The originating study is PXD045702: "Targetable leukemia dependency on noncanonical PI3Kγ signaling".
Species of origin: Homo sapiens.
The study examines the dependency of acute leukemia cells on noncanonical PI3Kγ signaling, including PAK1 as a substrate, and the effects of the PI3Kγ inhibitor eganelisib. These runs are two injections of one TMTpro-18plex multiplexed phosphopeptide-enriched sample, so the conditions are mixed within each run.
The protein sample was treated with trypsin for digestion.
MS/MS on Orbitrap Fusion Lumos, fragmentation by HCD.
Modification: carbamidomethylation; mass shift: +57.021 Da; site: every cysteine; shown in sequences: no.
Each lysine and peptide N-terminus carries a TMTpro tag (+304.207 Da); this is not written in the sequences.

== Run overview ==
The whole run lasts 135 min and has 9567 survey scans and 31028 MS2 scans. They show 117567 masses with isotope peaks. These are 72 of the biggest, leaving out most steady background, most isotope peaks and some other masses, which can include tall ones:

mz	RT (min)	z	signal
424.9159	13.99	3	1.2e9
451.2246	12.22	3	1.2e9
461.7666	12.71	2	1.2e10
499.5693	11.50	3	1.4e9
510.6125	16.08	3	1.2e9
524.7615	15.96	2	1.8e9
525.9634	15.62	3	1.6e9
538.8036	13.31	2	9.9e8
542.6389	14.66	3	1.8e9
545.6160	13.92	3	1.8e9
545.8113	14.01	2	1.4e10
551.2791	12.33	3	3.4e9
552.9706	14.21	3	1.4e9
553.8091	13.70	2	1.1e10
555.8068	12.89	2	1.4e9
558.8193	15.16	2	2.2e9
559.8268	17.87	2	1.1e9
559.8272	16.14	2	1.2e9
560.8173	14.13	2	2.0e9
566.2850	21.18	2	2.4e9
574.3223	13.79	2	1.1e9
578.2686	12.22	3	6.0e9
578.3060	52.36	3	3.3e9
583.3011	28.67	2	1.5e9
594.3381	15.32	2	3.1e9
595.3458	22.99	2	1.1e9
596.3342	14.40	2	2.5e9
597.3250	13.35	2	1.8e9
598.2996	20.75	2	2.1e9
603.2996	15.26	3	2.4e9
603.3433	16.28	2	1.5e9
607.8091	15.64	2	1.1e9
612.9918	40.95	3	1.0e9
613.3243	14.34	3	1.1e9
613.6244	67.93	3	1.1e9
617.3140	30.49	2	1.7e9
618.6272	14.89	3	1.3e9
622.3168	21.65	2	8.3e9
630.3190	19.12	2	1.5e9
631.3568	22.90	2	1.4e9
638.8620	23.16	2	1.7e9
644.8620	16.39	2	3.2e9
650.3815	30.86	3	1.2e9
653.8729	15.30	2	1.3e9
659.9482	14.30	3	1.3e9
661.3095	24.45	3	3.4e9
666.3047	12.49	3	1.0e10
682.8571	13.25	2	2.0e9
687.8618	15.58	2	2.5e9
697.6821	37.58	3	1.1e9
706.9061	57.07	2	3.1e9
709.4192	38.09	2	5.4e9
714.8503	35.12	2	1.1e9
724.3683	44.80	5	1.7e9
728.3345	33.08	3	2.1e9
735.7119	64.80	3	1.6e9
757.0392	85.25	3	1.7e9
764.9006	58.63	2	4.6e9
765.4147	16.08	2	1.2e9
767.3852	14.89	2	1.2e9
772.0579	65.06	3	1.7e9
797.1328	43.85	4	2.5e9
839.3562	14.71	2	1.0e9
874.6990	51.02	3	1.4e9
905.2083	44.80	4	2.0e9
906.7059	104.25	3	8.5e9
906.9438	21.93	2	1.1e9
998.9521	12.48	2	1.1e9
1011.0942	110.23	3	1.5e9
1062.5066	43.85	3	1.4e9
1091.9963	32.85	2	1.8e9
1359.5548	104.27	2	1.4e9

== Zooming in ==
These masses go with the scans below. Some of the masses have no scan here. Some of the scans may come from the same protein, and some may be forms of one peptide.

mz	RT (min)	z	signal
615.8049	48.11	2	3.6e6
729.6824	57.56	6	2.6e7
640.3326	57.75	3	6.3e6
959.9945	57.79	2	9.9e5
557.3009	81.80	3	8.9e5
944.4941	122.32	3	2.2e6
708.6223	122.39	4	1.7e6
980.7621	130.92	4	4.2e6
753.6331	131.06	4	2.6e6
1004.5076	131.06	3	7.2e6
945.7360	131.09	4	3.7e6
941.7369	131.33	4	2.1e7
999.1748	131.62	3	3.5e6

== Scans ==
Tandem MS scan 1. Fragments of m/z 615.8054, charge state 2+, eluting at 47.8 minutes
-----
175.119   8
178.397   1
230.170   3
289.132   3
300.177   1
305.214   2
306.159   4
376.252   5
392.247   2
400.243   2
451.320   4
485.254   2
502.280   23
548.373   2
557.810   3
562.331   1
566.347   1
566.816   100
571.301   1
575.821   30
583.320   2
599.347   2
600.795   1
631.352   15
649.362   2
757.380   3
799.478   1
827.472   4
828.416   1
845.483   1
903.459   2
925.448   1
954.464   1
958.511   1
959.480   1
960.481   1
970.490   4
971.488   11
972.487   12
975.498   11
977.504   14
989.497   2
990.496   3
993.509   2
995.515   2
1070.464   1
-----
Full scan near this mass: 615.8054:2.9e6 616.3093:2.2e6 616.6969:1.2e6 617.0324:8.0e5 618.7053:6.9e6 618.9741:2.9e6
Peptide call: unidentified

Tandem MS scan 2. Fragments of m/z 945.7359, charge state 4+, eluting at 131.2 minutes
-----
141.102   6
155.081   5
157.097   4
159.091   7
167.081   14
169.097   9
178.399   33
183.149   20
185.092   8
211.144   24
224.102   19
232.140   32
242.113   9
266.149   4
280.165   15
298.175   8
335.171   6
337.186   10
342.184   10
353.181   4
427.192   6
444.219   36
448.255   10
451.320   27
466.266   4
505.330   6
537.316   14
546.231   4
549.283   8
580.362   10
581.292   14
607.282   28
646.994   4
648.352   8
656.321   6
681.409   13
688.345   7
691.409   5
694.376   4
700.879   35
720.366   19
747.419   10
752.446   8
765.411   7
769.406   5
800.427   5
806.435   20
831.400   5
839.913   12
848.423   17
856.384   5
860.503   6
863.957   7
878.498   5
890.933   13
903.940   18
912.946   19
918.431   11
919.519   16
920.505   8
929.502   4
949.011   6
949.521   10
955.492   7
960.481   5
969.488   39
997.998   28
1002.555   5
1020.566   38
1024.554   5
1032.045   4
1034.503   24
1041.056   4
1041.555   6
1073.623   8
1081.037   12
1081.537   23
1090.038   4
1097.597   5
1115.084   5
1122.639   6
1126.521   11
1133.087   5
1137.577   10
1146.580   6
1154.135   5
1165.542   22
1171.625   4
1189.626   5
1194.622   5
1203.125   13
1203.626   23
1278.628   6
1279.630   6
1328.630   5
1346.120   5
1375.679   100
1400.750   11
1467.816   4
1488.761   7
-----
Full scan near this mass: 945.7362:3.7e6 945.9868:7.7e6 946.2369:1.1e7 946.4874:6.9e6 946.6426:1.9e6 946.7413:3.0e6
Peptide call: EDVVLGRPM[Oxidation]T[Phospho]PTQIGPSLLPIMWQLYPDGR
Certainty: 0.98
Alternatives: none
Protein: T-cell leukemia/lymphoma protein 1A (TCL1A, P56279)
Fragment matches: [(155.081, "int GP"), (157.097, "int PS-28"), (159.091, "imm. W"), (167.081, "int PS-18"), (183.149, "int LP-28"), (185.092, "int PS"), (211.144, "int LP"), (224.102, "int GPS-18"), (232.140, "y2"), (242.113, "int GPS"), (280.165, "int PSL-18"), (298.175, "int PSL"), (342.184, "int PIM"), (427.192, "y4-17"), (444.219, "y4"), (537.316, "b7^2"), (549.283, "b2"), (607.282, "y5"), (648.352, "b3"), (656.321, "int PIMWQ"), (688.345, "y11^2"), (700.879, "b10-98^2"), (720.366, "y6"), (747.419, "b4"), (769.406, "int PIMWQL"), (831.400, "y7-17"), (839.913, "b12-18^2"), (848.423, "y7"), (860.503, "b5"), (863.957, "b13-98^2"), (903.940, "b13-18^2"), (912.946, "b13^2"), (920.505, "b14-98^2"), (949.011, "b15-98^2"), (949.521, "b15-98^2 13C"), (960.481, "b14-18^2"), (969.488, "b14^2"), (997.998, "b15^2"), (1034.503, "y8"), (1041.056, "b17-98^2"), (1041.555, "b17-98^2 13C"), (1073.623, "b7"), (1081.037, "b17-18^2"), (1081.537, "b17-17^2"), (1090.038, "b17^2"), (1097.597, "b18-98^2"), (1133.087, "y20-17^2"), (1137.577, "b18-18^2"), (1146.580, "b18^2"), (1154.135, "b19-98^2"), (1165.542, "y9"), (1203.125, "b19^2"), (1203.626, "b19^2 13C"), (1278.628, "y10"), (1279.630, "y10 13C"), (1375.679, "y11"), (1400.750, "b10-98"), (1488.761, "y12")]

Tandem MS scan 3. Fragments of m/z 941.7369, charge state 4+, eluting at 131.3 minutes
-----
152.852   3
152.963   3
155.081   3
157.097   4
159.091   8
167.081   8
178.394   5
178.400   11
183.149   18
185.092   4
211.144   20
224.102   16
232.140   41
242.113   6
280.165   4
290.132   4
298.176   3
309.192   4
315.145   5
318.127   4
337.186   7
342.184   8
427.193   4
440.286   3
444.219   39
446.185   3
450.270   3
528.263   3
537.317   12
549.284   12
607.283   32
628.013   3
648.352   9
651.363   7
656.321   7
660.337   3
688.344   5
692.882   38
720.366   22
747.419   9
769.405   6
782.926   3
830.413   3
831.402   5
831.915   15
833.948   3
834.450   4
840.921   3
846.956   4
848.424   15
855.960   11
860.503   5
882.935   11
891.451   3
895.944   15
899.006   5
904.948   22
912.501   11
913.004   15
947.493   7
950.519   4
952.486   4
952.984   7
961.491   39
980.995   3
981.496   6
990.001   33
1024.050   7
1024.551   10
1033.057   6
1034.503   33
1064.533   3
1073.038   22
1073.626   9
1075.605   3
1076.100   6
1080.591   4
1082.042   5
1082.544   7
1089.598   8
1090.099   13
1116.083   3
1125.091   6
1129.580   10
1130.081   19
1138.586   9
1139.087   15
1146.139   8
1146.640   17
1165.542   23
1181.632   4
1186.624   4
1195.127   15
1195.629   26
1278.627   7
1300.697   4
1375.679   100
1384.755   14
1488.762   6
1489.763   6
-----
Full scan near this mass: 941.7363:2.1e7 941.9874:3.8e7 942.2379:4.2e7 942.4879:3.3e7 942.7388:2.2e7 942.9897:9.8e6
Compared with scan 2, the neutral mass is about 16.00 Da lighter. The peaks in common include scan 2's y6, y7, y8, y9, y10, y11, y11^2 and y12. Shifted by that mass, divided by the ion's charge: scan 2's b13^2 to 904.948, b14^2 to 961.491, b15^2 to 990.001, b17^2 to 1082.042, b18^2 to 1138.586.
Peptide call: EDVVLGRPMT[Phospho]PTQIGPSLLPIMWQLYPDGR
Certainty: 0.99
Alternatives: none
Protein: T-cell leukemia/lymphoma protein 1A (TCL1A, P56279)
Fragment matches: [(155.081, "int GP"), (157.097, "int PS-28"), (159.091, "imm. W"), (167.081, "int PS-18"), (183.149, "int LP-28"), (185.092, "int PS"), (211.144, "int LP"), (224.102, "int GPS-18"), (232.140, "y2"), (242.113, "int GPS"), (280.165, "int PSL-18"), (290.132, "int MW-28"), (298.176, "int PSL"), (315.145, "int WQ"), (318.127, "int MW"), (342.184, "int PIM"), (427.193, "y4-17"), (444.219, "y4"), (446.185, "int MWQ"), (528.263, "int PIMW"), (537.317, "b7^2"), (549.284, "b2"), (607.283, "y5"), (648.352, "b3"), (651.363, "b9^2"), (656.321, "int PIMWQ"), (688.344, "y11^2"), (692.882, "b10-98^2"), (720.366, "y6"), (747.419, "b4"), (769.405, "int PIMWQL"), (830.413, "y7-18"), (831.402, "y7-17"), (831.915, "b12-18^2"), (840.921, "b12^2"), (848.424, "y7"), (855.960, "b13-98^2"), (860.503, "b5"), (895.944, "b13-18^2"), (904.948, "b13^2"), (912.501, "b14-98^2"), (913.004, "b14-98^2 13C"), (952.486, "b14-18^2"), (952.984, "b14-17^2"), (961.491, "b14^2"), (980.995, "b15-18^2"), (981.496, "b15-17^2"), (990.001, "b15^2"), (1033.057, "b17-98^2"), (1034.503, "y8"), (1073.038, "b17-18^2"), (1073.626, "b7"), (1082.042, "b17^2"), (1082.544, "b17^2 13C"), (1089.598, "b18-98^2"), (1090.099, "b18-98^2 13C"), (1129.580, "b18-18^2"), (1130.081, "b18-17^2"), (1138.586, "b18^2"), (1139.087, "b18^2 13C"), (1146.139, "b19-98^2"), (1146.640, "b19-98^2 13C"), (1165.542, "y9"), (1186.624, "b19-17^2"), (1195.127, "b19^2"), (1195.629, "b19^2 13C"), (1278.627, "y10"), (1375.679, "y11"), (1384.755, "b10-98"), (1488.762, "y12"), (1489.763, "y12 13C")]

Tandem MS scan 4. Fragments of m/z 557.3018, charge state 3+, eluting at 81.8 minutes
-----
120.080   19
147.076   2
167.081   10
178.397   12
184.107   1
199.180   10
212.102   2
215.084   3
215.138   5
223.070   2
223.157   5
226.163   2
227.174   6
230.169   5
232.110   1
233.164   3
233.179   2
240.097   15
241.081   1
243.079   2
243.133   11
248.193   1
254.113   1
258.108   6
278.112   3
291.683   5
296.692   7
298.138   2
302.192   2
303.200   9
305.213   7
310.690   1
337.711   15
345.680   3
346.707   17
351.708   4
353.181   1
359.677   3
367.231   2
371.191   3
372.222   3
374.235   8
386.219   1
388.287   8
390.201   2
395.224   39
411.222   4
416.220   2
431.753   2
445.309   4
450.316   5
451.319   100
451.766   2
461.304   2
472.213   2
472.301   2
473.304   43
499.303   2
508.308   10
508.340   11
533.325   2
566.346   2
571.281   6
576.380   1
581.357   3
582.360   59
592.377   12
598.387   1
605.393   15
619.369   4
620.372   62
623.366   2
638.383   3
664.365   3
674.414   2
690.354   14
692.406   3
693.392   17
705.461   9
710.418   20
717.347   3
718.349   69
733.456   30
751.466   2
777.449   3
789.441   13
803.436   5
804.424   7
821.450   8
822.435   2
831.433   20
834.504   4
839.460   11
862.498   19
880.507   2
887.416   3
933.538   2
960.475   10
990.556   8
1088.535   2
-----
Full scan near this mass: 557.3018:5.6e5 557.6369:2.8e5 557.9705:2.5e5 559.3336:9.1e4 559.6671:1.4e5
Peptide call: S[Phospho]VFLEQMK
Certainty: 0.99
Alternatives: none
Protein: eIF5-mimic protein 2 (BZW1, Q7L1Q6)
Fragment matches: [(120.080, "imm. F"), (215.138, "int LE-28"), (226.163, "y1^2"), (240.097, "int EQ-18"), (243.133, "int LE"), (258.108, "int EQ"), (291.683, "y2^2"), (305.213, "whole tag"), (353.181, "int LEQ-18"), (371.191, "int LEQ"), (390.201, "int FLE"), (451.319, "y1"), (472.213, "b1"), (473.304, "b2-98"), (571.281, "b2"), (582.360, "y2"), (620.372, "b3-98"), (690.354, "a3"), (692.406, "y3-18"), (693.392, "y3-17"), (710.418, "y3"), (718.349, "b3"), (733.456, "b4-98"), (803.436, "a4"), (821.450, "y4-18"), (822.435, "y4-17"), (831.433, "b4"), (839.460, "y4"), (862.498, "b5-98"), (960.475, "b5"), (990.556, "b6-98"), (1088.535, "b6")]

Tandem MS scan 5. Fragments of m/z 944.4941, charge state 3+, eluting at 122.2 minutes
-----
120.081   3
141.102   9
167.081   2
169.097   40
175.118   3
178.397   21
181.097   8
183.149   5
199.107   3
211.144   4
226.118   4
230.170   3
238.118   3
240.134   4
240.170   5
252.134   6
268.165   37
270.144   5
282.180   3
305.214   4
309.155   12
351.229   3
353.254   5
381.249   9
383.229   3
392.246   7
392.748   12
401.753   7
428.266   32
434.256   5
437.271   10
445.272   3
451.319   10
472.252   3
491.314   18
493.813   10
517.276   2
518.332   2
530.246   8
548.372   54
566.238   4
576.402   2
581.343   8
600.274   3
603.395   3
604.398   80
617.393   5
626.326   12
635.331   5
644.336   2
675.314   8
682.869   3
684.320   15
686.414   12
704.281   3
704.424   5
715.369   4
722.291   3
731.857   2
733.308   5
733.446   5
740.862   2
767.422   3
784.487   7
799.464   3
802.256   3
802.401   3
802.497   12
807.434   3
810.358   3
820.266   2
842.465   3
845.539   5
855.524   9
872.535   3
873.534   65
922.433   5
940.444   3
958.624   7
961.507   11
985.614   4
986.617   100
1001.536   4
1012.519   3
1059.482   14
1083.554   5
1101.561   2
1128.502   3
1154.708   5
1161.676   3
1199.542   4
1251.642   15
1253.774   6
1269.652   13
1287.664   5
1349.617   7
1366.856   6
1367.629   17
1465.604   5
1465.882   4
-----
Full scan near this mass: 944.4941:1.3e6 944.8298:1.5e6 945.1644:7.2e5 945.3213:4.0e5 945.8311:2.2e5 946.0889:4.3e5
Peptide call: SVLPTAIPAVLPAAS[Phospho]PCSS[Phospho]PK
Certainty: 0.98
Alternatives: none
Protein: Serine/threonine-protein kinase D3 (PRKD3, O94806)
Fragment matches: [(141.102, "int PA-28"), (169.097, "int PA"), (181.097, "int PT-18"), (183.149, "int LP-28"), (199.107, "int PT"), (211.144, "int LP"), (240.134, "int PAA"), (252.134, "int PTA-18"), (268.165, "int PAV"), (270.144, "int PTA"), (282.180, "int AIP"), (305.214, "whole tag"), (381.249, "int IPAV"), (383.229, "int LPTA"), (392.246, "b1"), (451.319, "y1"), (491.314, "b2"), (530.246, "y6^2"), (548.372, "y2"), (576.402, "a3"), (600.274, "y8-98^2"), (604.398, "b3"), (617.393, "y3-98"), (684.320, "y10-98^2"), (704.424, "y4-98"), (715.369, "y3"), (733.308, "y10^2"), (740.862, "y11-98^2"), (784.487, "b5-18"), (802.401, "y4"), (802.497, "b5"), (845.539, "a6"), (855.524, "b6-18"), (873.534, "b6"), (958.624, "a7"), (961.507, "y6-98"), (986.617, "b7"), (1059.482, "y6"), (1128.502, "y7-98"), (1154.708, "b9"), (1199.542, "y8-98"), (1253.774, "b10"), (1366.856, "b11"), (1367.629, "y10-98"), (1465.604, "y10")]

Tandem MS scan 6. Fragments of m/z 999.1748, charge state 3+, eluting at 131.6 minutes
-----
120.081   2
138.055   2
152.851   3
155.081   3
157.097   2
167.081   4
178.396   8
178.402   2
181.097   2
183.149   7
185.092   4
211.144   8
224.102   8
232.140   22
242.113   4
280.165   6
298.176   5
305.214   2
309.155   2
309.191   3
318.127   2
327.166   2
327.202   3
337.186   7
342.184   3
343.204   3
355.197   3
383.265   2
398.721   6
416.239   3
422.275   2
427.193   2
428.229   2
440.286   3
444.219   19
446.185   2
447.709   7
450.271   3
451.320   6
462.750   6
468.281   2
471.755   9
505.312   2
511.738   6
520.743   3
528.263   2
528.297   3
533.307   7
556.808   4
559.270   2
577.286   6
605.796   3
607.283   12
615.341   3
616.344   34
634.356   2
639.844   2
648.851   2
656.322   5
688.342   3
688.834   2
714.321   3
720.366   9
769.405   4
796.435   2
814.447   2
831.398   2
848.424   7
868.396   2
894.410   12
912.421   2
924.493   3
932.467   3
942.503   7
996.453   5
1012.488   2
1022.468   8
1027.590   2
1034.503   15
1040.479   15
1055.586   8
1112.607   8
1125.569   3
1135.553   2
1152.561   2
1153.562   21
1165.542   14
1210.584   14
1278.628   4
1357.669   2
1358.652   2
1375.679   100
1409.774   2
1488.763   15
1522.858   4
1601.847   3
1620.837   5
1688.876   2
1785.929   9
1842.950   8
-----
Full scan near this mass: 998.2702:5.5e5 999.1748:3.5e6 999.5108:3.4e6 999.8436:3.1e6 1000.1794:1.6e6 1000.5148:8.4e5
Against scan 3, the neutral mass is about 768.42 Da lighter. Shared peaks include scan 3's y6, y7, y8, y9, y10, y11, y11^2 and y12.
Peptide call: PMT[Phospho]PTQIGPSLLPIMWQLYPDGR
Certainty: 0.99
Alternatives: none
Protein: T-cell leukemia/lymphoma protein 1A (TCL1A, P56279)
Fragment matches: [(155.081, "int GP"), (157.097, "int PS-28"), (167.081, "int PS-18"), (183.149, "int LP-28"), (185.092, "int PS"), (211.144, "int LP"), (224.102, "int GPS-18"), (232.140, "y2"), (242.113, "int GPS"), (280.165, "int PSL-18"), (298.176, "int PSL"), (305.214, "whole tag"), (309.155, "int PTQ-18"), (318.127, "int MW"), (327.166, "int PTQ"), (342.184, "int PIM"), (355.197, "int IGPS"), (427.193, "y4-17"), (428.229, "int WQL"), (444.219, "y4"), (446.185, "int MWQ"), (505.312, "a2"), (528.263, "int PIMW"), (533.307, "b2"), (559.270, "int IMWQ"), (607.283, "y5"), (616.344, "b3-98"), (656.322, "int PIMWQ"), (688.342, "y11^2"), (714.321, "b3"), (720.366, "y6"), (769.405, "int PIMWQL"), (814.447, "b5-98"), (831.398, "y7-17"), (848.424, "y7"), (894.410, "b5-18"), (912.421, "b5"), (942.503, "b6-98"), (1012.488, "a6"), (1022.468, "b6-18"), (1034.503, "y8"), (1040.479, "b6"), (1055.586, "b7-98"), (1112.607, "b8-98"), (1125.569, "a7"), (1135.553, "b7-18"), (1153.562, "b7"), (1165.542, "y9"), (1210.584, "b8"), (1278.628, "y10"), (1357.669, "y11-18"), (1358.652, "y11-17"), (1375.679, "y11"), (1409.774, "b11-98"), (1488.763, "y12"), (1522.858, "b12-98"), (1601.847, "y13"), (1620.837, "b12"), (1688.876, "y14"), (1785.929, "y15"), (1842.950, "y16")]

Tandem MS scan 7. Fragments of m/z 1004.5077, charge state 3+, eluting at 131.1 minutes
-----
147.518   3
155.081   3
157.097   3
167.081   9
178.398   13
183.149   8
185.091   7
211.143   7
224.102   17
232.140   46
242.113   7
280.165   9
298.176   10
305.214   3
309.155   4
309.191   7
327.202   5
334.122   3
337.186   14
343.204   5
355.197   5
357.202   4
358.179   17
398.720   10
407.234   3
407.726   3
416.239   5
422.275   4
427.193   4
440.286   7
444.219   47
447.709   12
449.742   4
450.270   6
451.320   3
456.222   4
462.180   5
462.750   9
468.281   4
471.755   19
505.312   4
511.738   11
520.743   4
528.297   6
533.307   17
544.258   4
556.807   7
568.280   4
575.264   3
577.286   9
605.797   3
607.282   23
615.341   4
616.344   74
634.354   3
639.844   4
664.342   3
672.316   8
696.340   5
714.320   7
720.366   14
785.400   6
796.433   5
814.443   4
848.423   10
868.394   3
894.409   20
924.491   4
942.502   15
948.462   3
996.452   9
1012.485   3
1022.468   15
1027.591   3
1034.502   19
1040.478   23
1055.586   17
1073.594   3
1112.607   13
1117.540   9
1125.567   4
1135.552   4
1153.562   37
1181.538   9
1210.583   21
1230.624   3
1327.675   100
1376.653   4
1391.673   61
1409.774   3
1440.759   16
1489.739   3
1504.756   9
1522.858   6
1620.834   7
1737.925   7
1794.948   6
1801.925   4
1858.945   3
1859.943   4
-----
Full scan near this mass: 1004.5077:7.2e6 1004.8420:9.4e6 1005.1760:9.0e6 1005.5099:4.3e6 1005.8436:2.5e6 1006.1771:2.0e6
Relative to scan 6, this peptide measures about 16.00 Da heavier. The peaks in common include that scan's b8, b12, y2, y4, y5, y6, y7 and y8. Shifted by that mass, divided by the ion's charge: scan 6's y9 to 1181.538, y11 to 1391.673, y11^2 to 696.340, y12 to 1504.756, y15 to 1801.925.
Peptide call: PMT[Phospho]PTQIGPSLLPIM[Oxidation]WQLYPDGR
Certainty: 0.99
Alternatives: none
Protein: T-cell leukemia/lymphoma protein 1A (TCL1A, P56279)
Fragment matches: [(155.081, "int GP"), (157.097, "int PS-28"), (167.081, "int PS-18"), (183.149, "int LP-28"), (185.091, "int PS"), (211.143, "int LP"), (224.102, "int GPS-18"), (232.140, "y2"), (242.113, "int GPS"), (280.165, "int PSL-18"), (298.176, "int PSL"), (305.214, "whole tag"), (334.122, "int M[Oxidation]W"), (355.197, "int IGPS"), (358.179, "int PIM[Oxidation]"), (427.193, "y4-17"), (444.219, "y4"), (462.180, "int M[Oxidation]WQ"), (505.312, "a2"), (533.307, "b2"), (544.258, "int PIM[Oxidation]W"), (575.264, "int IM[Oxidation]WQ"), (607.282, "y5"), (616.344, "b3-98"), (664.342, "y11-64^2"), (672.316, "int PIM[Oxidation]WQ"), (696.340, "y11^2"), (714.320, "b3"), (720.366, "y6"), (785.400, "int PIM[Oxidation]WQL"), (814.443, "b5-98"), (848.423, "y7"), (894.409, "b5-18"), (942.502, "b6-98"), (1012.485, "a6"), (1022.468, "b6-18"), (1034.502, "y8"), (1040.478, "b6"), (1055.586, "b7-98"), (1112.607, "b8-98"), (1117.540, "y9-64"), (1125.567, "a7"), (1135.552, "b7-18"), (1153.562, "b7"), (1181.538, "y9"), (1210.583, "b8"), (1230.624, "y10-64"), (1327.675, "y11-64"), (1376.653, "b10-18"), (1391.673, "y11"), (1409.774, "b11-98"), (1440.759, "y12-64"), (1489.739, "b11-18"), (1504.756, "y12"), (1522.858, "b12-98"), (1620.834, "b12"), (1737.925, "y15-64"), (1794.948, "y16-64"), (1801.925, "y15"), (1858.945, "y16"), (1859.943, "y16 13C")]

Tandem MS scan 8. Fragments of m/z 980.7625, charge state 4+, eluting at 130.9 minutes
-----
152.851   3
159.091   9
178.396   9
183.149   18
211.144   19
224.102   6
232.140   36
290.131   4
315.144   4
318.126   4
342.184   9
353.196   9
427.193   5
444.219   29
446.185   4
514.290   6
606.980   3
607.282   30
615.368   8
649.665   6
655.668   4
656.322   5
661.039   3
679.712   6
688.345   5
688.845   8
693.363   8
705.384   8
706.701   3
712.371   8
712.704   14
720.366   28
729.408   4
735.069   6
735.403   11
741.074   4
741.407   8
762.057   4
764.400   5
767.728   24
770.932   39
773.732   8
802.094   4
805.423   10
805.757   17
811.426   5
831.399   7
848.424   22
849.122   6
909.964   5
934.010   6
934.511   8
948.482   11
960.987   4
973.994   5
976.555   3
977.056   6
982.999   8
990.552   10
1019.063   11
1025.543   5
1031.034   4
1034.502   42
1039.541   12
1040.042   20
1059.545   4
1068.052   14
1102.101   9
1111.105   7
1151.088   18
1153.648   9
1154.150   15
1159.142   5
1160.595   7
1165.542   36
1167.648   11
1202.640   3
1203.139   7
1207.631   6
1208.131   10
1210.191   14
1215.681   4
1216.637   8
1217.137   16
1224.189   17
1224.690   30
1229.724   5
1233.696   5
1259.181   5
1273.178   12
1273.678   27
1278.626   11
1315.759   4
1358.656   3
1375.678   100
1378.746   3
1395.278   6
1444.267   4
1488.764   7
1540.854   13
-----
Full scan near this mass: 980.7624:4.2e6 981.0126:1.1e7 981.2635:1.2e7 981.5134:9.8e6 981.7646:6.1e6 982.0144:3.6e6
Compared with scan 3, this peptide measures about 156.10 Da heavier. Recurring here: that scan's y6, y7, y8, y9, y10, y11, y11^2 and y12. Shifted by that mass, divided by the ion's charge: that scan's b2 to 705.384 (b3 here), b7 to 1229.724 (b8 here), b7^2 to 615.368 (b8^2 here), b9^2 to 729.408 (b10^2 here), b13^2 to 982.999 (b14^2 here).
Peptide call: REDVVLGRPMT[Phospho]PTQIGPSLLPIMWQLYPDGR
Certainty: 0.99
Alternatives: none
Protein: T-cell leukemia/lymphoma protein 1A (TCL1A, P56279)
Fragment matches: [(159.091, "imm. W"), (183.149, "int LP-28"), (211.144, "int LP"), (232.140, "y2"), (290.131, "int MW-28"), (315.144, "int WQ"), (318.126, "int MW"), (342.184, "int PIM"), (353.196, "b3^2"), (427.193, "y4-17"), (444.219, "y4"), (446.185, "int MWQ"), (607.282, "y5"), (615.368, "b8^2"), (655.668, "b14^3"), (656.322, "int PIMWQ"), (688.345, "y11^2"), (688.845, "y11^2 13C"), (693.363, "b15^3"), (705.384, "b3"), (712.371, "b16^3"), (712.704, "b16^3 13C"), (720.366, "y6"), (729.408, "b10^2"), (770.932, "b11-98^2"), (773.732, "b18^3"), (811.426, "b19^3"), (831.399, "y7-17"), (848.424, "y7"), (849.122, "b20^3"), (909.964, "b13-18^2"), (934.010, "b14-98^2"), (934.511, "b14-98^2 13C"), (973.994, "b14-18^2"), (982.999, "b14^2"), (990.552, "b15-98^2"), (1019.063, "b16-98^2"), (1031.034, "b15-17^2"), (1034.502, "y8"), (1039.541, "b15^2"), (1040.042, "b15^2 13C"), (1059.545, "b16-17^2"), (1068.052, "b16^2"), (1111.105, "b18-98^2"), (1151.088, "b18-18^2"), (1165.542, "y9"), (1167.648, "b19-98^2"), (1207.631, "b19-18^2"), (1208.131, "b19-17^2"), (1216.637, "b19^2"), (1217.137, "b19^2 13C"), (1224.189, "b20-98^2"), (1224.690, "b20-98^2 13C"), (1229.724, "b8"), (1273.178, "b20^2"), (1273.678, "b20^2 13C"), (1278.626, "y10"), (1358.656, "y11-17"), (1375.678, "y11"), (1488.764, "y12"), (1540.854, "b11-98")]

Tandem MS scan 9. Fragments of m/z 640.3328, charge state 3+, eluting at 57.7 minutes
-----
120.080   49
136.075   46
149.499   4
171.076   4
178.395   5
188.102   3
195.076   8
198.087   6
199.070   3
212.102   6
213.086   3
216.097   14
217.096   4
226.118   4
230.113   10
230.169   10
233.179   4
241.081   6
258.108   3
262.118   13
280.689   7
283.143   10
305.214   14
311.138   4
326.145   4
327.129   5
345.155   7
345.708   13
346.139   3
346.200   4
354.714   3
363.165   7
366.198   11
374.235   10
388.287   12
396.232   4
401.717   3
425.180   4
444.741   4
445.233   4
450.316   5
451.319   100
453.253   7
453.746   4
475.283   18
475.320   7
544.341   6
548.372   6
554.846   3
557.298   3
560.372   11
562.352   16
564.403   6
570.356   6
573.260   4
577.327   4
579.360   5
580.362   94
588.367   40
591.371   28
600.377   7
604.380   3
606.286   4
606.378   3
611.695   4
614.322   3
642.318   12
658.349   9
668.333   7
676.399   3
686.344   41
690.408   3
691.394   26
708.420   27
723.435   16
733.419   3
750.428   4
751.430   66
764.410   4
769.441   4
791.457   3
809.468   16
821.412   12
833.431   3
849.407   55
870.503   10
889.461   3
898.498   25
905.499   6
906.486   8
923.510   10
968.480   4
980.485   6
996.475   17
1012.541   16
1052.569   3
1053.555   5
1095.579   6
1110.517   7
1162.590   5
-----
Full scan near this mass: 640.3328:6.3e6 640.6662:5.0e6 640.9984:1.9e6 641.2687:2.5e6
Peptide call: S[Phospho]TLYFNTQEK
Certainty: 0.95
Alternatives: none
Protein: GPI alpha-1,2-mannosyltransferase 3 (PIGB, Q92521)
Fragment matches: [(120.080, "imm. F"), (136.075, "imm. Y"), (188.102, "int NT-28"), (198.087, "int NT-18"), (212.102, "int TQ-18"), (216.097, "int NT"), (230.113, "int TQ"), (258.108, "int QE"), (262.118, "int FN"), (283.143, "int YF-28"), (305.214, "whole tag"), (311.138, "int YF"), (345.155, "int FNT-18"), (345.708, "y3-18^2"), (346.200, "y3-17^2"), (354.714, "y3^2"), (363.165, "int FNT"), (396.232, "y4-18^2"), (425.180, "int YFN"), (451.319, "y1"), (453.253, "y5-18^2"), (453.746, "y5-17^2"), (475.283, "b2-98"), (562.352, "y2-18"), (573.260, "b2"), (580.362, "y2"), (588.367, "b3-98"), (658.349, "a3"), (668.333, "b3-18"), (686.344, "b3"), (690.408, "y3-18"), (691.394, "y3-17"), (708.420, "y3"), (751.430, "b4-98"), (791.457, "y4-18"), (809.468, "y4"), (821.412, "a4"), (849.407, "b4"), (898.498, "b5-98"), (905.499, "y5-18"), (906.486, "y5-17"), (923.510, "y5"), (968.480, "a5"), (996.475, "b5"), (1012.541, "b6-98"), (1052.569, "y6-18"), (1053.555, "y6-17"), (1110.517, "b6")]

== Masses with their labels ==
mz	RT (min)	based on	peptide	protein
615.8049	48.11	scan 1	not assigned	-
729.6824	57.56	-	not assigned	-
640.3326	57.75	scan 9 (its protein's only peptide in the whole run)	S[Phospho]TLYFNTQEK	PIGB (rests on one peptide)
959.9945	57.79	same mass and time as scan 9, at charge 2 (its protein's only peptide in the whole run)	S[Phospho]TLYFNTQEK	PIGB (rests on one peptide)
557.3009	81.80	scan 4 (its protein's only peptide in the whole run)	S[Phospho]VFLEQMK	BZW1 (rests on one peptide)
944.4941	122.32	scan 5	SVLPTAIPAVLPAAS[Phospho]PCSS[Phospho]PK	PRKD3
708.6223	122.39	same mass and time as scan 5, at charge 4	SVLPTAIPAVLPAAS[Phospho]PCSS[Phospho]PK	PRKD3
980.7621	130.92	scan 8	REDVVLGRPMT[Phospho]PTQIGPSLLPIMWQLYPDGR	TCL1A
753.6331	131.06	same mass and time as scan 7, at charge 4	PMT[Phospho]PTQIGPSLLPIM[Oxidation]WQLYPDGR	TCL1A
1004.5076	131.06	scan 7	PMT[Phospho]PTQIGPSLLPIM[Oxidation]WQLYPDGR	TCL1A
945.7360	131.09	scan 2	EDVVLGRPM[Oxidation]T[Phospho]PTQIGPSLLPIMWQLYPDGR	TCL1A
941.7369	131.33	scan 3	EDVVLGRPMT[Phospho]PTQIGPSLLPIMWQLYPDGR	TCL1A
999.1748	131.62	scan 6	PMT[Phospho]PTQIGPSLLPIMWQLYPDGR	TCL1A

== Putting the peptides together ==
- Scans 2, 3, 6, 7 and 8: 3 peptides of T-cell leukemia/lymphoma protein 1A (TCL1A, P56279). These scans cover residues 53-83 of its 114 residues.